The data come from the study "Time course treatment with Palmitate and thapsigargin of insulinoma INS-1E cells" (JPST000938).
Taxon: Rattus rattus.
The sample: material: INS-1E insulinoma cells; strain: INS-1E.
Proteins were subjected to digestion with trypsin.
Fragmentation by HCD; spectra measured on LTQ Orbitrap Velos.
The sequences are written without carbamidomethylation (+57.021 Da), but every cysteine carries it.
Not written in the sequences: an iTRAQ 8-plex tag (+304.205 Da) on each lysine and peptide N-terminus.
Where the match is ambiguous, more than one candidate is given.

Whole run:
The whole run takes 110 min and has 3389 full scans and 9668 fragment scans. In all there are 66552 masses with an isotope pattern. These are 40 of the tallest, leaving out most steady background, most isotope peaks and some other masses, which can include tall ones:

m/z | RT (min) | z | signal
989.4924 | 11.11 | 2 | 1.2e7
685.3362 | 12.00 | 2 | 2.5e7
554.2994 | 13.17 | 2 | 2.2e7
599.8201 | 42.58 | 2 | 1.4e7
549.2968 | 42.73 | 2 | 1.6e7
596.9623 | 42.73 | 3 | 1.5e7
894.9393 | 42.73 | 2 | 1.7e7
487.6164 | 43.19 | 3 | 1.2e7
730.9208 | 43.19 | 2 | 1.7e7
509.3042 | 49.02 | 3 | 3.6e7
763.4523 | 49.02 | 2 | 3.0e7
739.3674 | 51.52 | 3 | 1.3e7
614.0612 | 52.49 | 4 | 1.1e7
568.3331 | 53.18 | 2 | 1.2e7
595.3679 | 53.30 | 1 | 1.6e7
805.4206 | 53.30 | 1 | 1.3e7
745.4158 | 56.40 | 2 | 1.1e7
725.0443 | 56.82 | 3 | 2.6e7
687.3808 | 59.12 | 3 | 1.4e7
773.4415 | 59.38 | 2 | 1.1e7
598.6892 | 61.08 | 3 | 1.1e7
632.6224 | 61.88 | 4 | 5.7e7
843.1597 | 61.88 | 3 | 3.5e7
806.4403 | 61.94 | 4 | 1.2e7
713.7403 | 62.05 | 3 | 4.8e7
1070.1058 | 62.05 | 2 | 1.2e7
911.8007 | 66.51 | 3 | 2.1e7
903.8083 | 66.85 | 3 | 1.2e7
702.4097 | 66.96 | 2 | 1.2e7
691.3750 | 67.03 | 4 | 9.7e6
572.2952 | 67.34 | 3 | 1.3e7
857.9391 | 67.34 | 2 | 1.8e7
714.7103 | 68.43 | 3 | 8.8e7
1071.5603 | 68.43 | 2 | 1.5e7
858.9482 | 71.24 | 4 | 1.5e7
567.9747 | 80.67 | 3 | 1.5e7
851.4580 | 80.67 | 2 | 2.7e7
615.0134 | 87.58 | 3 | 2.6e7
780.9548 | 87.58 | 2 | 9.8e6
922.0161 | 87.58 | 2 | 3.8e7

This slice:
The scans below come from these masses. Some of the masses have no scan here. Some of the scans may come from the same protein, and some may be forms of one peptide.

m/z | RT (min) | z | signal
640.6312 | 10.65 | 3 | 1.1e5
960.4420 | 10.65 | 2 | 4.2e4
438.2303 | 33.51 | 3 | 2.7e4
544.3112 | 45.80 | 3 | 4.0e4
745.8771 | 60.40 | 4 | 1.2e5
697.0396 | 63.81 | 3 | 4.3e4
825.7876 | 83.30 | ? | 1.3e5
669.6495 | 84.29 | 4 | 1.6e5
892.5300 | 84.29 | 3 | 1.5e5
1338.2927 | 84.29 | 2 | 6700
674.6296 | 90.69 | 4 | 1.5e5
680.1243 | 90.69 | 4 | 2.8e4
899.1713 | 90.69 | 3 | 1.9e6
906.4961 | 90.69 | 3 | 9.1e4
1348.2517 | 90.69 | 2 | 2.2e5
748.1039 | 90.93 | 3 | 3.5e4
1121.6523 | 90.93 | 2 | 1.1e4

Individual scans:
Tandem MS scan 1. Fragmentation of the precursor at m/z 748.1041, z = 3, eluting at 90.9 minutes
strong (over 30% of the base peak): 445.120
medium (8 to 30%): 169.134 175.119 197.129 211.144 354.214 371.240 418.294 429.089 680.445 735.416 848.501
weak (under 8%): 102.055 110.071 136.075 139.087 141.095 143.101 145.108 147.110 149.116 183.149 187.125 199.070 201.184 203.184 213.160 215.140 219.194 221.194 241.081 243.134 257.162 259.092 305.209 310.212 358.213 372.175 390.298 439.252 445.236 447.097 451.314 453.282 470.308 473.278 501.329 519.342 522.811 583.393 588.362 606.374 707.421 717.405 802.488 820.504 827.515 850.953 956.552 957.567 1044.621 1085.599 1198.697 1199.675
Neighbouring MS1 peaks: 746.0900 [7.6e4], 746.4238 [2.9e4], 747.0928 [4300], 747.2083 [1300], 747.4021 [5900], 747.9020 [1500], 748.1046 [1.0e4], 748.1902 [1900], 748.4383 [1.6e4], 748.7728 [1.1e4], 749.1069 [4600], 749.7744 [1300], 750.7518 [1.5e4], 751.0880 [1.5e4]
Explained peaks:
175.119: y1 +R
371.240: y3 +PV
470.308: y4 +V
583.393: y5 +L
680.445: y6 +P
827.515: y7 +F
956.552: y8 +E
1085.599: y9 +E
1198.697: y10 +L
418.294: b1 +L
519.342: b2 +T
606.374: b3 +S
735.416: b4 +E
848.501: b5 +I
1044.621: b7 +PV
257.162: y2-NH3
354.214: y3-NH3
453.282: y4-NH3
501.329: b2-H2O
588.362: b3-H2O
717.405: b4-H2O
390.298: a1
707.421: a4
820.504: a5
310.212: internal IPV
358.213: internal FPL
372.175: internal LEE
439.252: internal EIPV
102.055: immonium E
305.209: tag ion
957.567: y8 13C
Shortlist: {"LTSEIPVLEEFPLVPVR": "99%"}

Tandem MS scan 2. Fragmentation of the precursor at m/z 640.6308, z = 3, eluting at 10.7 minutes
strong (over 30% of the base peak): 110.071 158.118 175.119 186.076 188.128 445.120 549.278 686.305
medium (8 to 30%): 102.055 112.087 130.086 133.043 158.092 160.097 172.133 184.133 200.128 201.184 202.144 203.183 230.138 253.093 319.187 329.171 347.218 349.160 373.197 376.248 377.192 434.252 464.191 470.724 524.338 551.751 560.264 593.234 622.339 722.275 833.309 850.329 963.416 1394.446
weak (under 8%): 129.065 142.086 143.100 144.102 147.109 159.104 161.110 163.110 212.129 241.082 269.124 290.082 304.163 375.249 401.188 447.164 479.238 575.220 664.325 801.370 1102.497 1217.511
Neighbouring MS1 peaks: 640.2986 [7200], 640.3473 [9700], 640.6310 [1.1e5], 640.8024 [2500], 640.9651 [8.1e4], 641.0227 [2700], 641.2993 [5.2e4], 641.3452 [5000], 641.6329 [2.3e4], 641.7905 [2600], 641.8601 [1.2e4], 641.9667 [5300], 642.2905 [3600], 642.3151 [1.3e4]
Explained peaks:
175.119: y1 +R
304.163: y2 +E
464.191: y3 +C
593.234: y4 +E
722.275: y5 +E
850.329: y6 +Q
963.416: y7 +L
560.264: y8²⁺ +R
686.305: y10²⁺ +HD
434.252: b1 +E
549.278: b2 +D
801.370: b4 +HD
401.188: b4²⁺
479.238: b5²⁺ +R
664.325: b8²⁺ +LQE
158.092: y1-NH3
447.164: y3-NH3
575.220: y4-H2O
833.309: y6-NH3
1102.497: y8-NH3
551.751: y8-NH3²⁺
1217.511: y9-NH3
470.724: b5-NH3²⁺
253.093: internal DH
290.082: internal EC
102.055: immonium E
110.071: immonium H
112.087: immonium R-NH3
133.043: immonium C(cam)
Shortlist: {"EDHDRLQEECER": "99%"}

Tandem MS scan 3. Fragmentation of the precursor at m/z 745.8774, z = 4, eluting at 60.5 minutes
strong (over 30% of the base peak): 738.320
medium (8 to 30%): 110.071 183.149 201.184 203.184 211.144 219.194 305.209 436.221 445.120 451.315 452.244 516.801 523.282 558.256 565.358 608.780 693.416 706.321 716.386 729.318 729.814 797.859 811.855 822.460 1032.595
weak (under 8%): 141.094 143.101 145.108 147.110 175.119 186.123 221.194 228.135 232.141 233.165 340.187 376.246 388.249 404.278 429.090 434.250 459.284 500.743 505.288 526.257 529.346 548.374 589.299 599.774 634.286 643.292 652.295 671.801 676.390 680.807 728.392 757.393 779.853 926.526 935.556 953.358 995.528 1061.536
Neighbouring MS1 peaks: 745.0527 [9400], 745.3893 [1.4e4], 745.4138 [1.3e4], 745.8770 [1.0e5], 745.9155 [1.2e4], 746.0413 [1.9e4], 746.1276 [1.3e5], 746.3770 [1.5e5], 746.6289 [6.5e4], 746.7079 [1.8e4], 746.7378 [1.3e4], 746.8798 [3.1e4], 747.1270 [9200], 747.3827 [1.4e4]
Explained peaks:
451.315: y1 +K
565.358: y2 +N
693.416: y3 +Q
822.460: y4 +E
1032.595: y6 +PL
516.801: y6²⁺
452.244: b1 +M[Oxidation]
523.282: b2 +A
757.393: b4 +PH
436.221: b5²⁺ +N
500.743: b6²⁺ +E
558.256: b7²⁺ +D
608.780: b8²⁺ +T
652.295: b9²⁺ +S
680.807: b10²⁺ +G
738.320: b11²⁺ +D
811.855: b12²⁺ +F
676.390: y3-NH3
459.284: b2-CH4SO
599.774: b8-H2O²⁺
643.292: b9-H2O²⁺
671.801: b10-H2O²⁺
729.318: b11-H2O²⁺
183.149: internal PL-CO
211.144: internal PL
228.135: internal LN
340.187: internal PLE
110.071: immonium H
305.209: tag ion
729.814: b11-H2O²⁺ 13C
Shortlist: {"M[Oxidation]APHNEDTSGDFLNVPLEQNK": "99%"}

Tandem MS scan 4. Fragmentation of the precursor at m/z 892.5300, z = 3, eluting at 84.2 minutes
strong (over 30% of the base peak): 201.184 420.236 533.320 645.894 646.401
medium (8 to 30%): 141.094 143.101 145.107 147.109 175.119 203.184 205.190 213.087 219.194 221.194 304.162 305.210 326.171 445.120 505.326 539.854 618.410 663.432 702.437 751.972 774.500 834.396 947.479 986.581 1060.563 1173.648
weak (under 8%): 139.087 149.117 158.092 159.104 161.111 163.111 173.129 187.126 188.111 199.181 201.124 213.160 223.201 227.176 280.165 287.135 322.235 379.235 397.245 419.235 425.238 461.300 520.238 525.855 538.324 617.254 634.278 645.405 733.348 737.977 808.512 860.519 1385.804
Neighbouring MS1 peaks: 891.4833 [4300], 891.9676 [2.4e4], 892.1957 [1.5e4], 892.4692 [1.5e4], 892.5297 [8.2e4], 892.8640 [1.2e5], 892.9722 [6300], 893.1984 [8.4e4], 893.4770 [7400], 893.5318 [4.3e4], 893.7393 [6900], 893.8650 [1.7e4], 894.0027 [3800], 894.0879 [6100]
Explained peaks:
175.119: y1 +R
304.162: y2 +E
520.238: y4 +SE
634.278: y5 +N
733.348: y6 +V
834.396: y7 +T
947.479: y8 +L
1060.563: y9 +L
1173.648: y10 +L
1385.804: y12 +LV
420.236: b1 +D
533.320: b2 +L
646.401: b3 +L
539.854: b4²⁺ +K
645.894: b6²⁺ +PD
702.437: b7²⁺ +L
751.972: b8²⁺ +V
808.512: b9²⁺ +L
158.092: y1-NH3
287.135: y2-NH3
617.254: y5-NH3
505.326: a2
618.410: a3
173.129: internal TV-CO
199.181: internal LL-CO
201.124: internal TV
213.087: internal PD
213.160: internal LV
227.176: internal LL
326.171: internal PDL
425.238: internal PDLV
538.324: internal PDLVL
305.210: tag ion
Shortlist: {"DLLKPDLVLLLTVNSEER": "99%"}

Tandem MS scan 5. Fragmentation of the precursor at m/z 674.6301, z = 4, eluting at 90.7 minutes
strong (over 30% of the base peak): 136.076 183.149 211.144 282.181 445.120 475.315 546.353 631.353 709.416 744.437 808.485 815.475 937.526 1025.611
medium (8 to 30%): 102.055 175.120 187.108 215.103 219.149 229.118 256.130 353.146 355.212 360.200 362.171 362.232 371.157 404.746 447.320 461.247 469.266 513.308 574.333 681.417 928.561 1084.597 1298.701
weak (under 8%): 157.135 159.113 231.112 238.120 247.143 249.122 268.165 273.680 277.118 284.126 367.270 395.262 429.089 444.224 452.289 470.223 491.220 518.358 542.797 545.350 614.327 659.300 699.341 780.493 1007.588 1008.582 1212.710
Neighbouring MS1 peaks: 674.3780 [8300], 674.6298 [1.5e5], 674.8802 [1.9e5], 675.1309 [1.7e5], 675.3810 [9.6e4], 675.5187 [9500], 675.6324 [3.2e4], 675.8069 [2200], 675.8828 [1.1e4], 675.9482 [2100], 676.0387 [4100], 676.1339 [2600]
Explained peaks:
175.120: y1 +R
360.200: y3 +GQ
461.247: y4 +T
574.333: y5 +L
631.353: y6 +G
744.437: y7 +I
815.475: y8 +A
928.561: y9 +L
1025.611: y10 +P
513.308: y10²⁺
362.232: b1 +G
475.315: b2 +I
546.353: b3 +A
709.416: b4 +Y
808.485: b5 +V
937.526: b6 +E
1084.597: b7 +F
1298.701: b9 +VD
444.224: y4-NH3
614.327: y6-NH3
1007.588: y10-H2O
1008.582: y10-NH3
447.320: a2
518.358: a3
681.417: a4
780.493: a5
159.113: internal VS-CO
183.149: internal PL-CO
187.108: internal VS
211.144: internal PL
215.103: internal VD
219.149: internal FV-CO
229.118: internal VE
247.143: internal FV
249.122: internal EF-CO
277.118: internal EF
282.181: internal PLA
362.171: internal FVD
395.262: internal PLAI
452.289: internal PLAIG
491.220: internal EFVD
102.055: immonium E
136.076: immonium Y
Shortlist: {"GIAYVEFVDVSSVPLAIGLTGQR": "99%"}

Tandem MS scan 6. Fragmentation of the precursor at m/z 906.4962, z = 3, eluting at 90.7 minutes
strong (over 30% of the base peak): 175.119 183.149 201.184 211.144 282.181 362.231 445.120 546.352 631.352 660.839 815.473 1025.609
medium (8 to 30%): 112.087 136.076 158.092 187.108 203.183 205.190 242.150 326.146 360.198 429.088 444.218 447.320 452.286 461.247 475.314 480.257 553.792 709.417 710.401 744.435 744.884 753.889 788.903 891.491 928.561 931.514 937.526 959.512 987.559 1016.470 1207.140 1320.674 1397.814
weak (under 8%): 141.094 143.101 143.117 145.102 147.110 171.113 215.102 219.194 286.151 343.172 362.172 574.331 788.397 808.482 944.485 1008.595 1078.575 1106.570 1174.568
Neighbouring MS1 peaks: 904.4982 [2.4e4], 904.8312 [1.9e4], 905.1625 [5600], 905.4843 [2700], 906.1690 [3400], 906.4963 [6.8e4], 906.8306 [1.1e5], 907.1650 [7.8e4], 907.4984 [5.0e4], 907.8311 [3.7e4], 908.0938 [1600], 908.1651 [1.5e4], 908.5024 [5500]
Against scan 5, the neutral mass is about 21.98 Da heavier. The peaks in common include scan 5's y3, y4, y5, y6, y7, y8, y9 and y10. Shifted by that mass: that scan's b6 to 959.512, b7 to 1106.570, b9 to 1320.674.
Explained peaks:
175.119: y1 +R
360.198: y3 +GQ
461.247: y4 +T
574.331: y5 +L
631.352: y6 +G
744.435: y7 +I
815.473: y8 +A
928.561: y9 +L
1025.609: y10 +P
1397.814: y14
362.231: b1 +G
475.314: b2 +I
546.352: b3 +A
709.417: b4 +Y
808.482: b5 +V
959.512: b6 +E[Cation:Na]
1106.570: b7 +F
1320.674: b9 +VD
158.092: y1-NH3
286.151: y2-NH3
343.172: y3-NH3
444.218: y4-NH3
447.320: a2
931.514: a6
1078.575: a7
143.117: internal IG-CO
171.113: internal IG
183.149: internal PL-CO
187.108: internal VS
211.144: internal PL
215.102: internal VD
242.150: internal AIG
282.181: internal PLA
362.172: internal FVD
452.286: internal PLAIG
112.087: immonium R-NH3
136.076: immonium Y
Shortlist: {"GIAYVEFVDVSSVPLAIGLTGQR + a sodium ion in place of a proton (+21.982 Da) (site open)": "90%"}

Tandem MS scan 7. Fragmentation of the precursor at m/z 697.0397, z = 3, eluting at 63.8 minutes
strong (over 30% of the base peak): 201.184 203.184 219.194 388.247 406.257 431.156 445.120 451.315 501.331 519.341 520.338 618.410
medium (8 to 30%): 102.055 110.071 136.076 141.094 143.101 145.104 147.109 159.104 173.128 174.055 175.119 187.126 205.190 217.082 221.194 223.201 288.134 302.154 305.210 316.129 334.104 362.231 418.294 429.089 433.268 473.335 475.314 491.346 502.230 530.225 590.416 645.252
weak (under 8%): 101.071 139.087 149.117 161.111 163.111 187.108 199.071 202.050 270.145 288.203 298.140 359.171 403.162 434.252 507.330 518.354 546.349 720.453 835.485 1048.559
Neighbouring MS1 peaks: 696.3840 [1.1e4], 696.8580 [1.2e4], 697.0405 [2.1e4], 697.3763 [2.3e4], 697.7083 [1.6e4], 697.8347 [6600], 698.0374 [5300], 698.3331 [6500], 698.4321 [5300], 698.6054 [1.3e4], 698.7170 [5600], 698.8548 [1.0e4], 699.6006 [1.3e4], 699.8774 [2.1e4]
Explained peaks: -
Shortlist: unassigned

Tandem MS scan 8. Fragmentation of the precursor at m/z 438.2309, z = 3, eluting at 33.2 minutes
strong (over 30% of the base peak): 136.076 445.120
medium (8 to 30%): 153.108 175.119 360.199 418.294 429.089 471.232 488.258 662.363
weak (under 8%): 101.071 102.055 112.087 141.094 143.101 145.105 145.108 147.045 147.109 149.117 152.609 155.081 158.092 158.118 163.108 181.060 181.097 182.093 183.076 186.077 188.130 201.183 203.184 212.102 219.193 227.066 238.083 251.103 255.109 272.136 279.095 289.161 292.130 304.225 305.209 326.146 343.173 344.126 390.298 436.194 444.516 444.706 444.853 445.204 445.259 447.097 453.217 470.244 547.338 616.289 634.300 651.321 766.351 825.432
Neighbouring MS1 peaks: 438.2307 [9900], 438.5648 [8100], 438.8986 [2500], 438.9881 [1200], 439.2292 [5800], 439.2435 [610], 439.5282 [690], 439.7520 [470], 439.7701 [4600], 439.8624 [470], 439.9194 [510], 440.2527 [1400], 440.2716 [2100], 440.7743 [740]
Explained peaks:
175.119: y1 +R
289.161: y2 +N
360.199: y3 +A
488.258: y4 +Q
651.321: y5 +Y
766.351: y6 +D
418.294: b1 +L
547.338: b2 +E
662.363: b3 +D
825.432: b4 +Y
158.092: y1-NH3
272.136: y2-NH3
343.173: y3-NH3
470.244: y4-H2O
471.232: y4-NH3
634.300: y5-NH3
390.298: a1
101.071: immonium Q
102.055: immonium E
112.087: immonium R-NH3
136.076: immonium Y
305.209: tag ion
Shortlist: {"LEDYQANR": "99%"}

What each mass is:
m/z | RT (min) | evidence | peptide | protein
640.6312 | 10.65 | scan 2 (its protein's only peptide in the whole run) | EDHDRLQEECER | Mad1l1 (rests on one peptide)
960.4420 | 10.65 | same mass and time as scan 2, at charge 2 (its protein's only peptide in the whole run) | EDHDRLQEECER | Mad1l1 (rests on one peptide)
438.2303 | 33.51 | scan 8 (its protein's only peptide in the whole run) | LEDYQANR | Nup98 (rests on one peptide)
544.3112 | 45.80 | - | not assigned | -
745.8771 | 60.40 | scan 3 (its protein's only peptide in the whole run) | M[Oxidation]APHNEDTSGDFLNVPLEQNK | Ofd1 (rests on one peptide)
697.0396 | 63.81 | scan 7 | not assigned | -
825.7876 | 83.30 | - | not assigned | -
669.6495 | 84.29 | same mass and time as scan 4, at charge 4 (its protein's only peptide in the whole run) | DLLKPDLVLLLTVNSEER | Cmpk2 (rests on one peptide)
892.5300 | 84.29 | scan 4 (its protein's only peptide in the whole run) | DLLKPDLVLLLTVNSEER | Cmpk2 (rests on one peptide)
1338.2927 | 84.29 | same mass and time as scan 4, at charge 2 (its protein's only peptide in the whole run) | DLLKPDLVLLLTVNSEER | Cmpk2 (rests on one peptide)
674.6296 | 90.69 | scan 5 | GIAYVEFVDVSSVPLAIGLTGQR | Rbm39
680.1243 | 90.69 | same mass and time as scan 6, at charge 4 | GIAYVEFVDVSSVPLAIGLTGQR with a sodium ion in place of a proton (+21.982 Da); the site is not settled | Rbm39
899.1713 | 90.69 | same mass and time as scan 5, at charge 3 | GIAYVEFVDVSSVPLAIGLTGQR | Rbm39
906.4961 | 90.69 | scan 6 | GIAYVEFVDVSSVPLAIGLTGQR with a sodium ion in place of a proton (+21.982 Da) (unlocalised) | Rbm39
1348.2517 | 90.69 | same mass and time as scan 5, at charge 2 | GIAYVEFVDVSSVPLAIGLTGQR | Rbm39
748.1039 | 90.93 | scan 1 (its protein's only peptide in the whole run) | LTSEIPVLEEFPLVPVR | Pole (rests on one peptide)
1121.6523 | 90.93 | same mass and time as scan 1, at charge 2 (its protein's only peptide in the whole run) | LTSEIPVLEEFPLVPVR | Pole (rests on one peptide)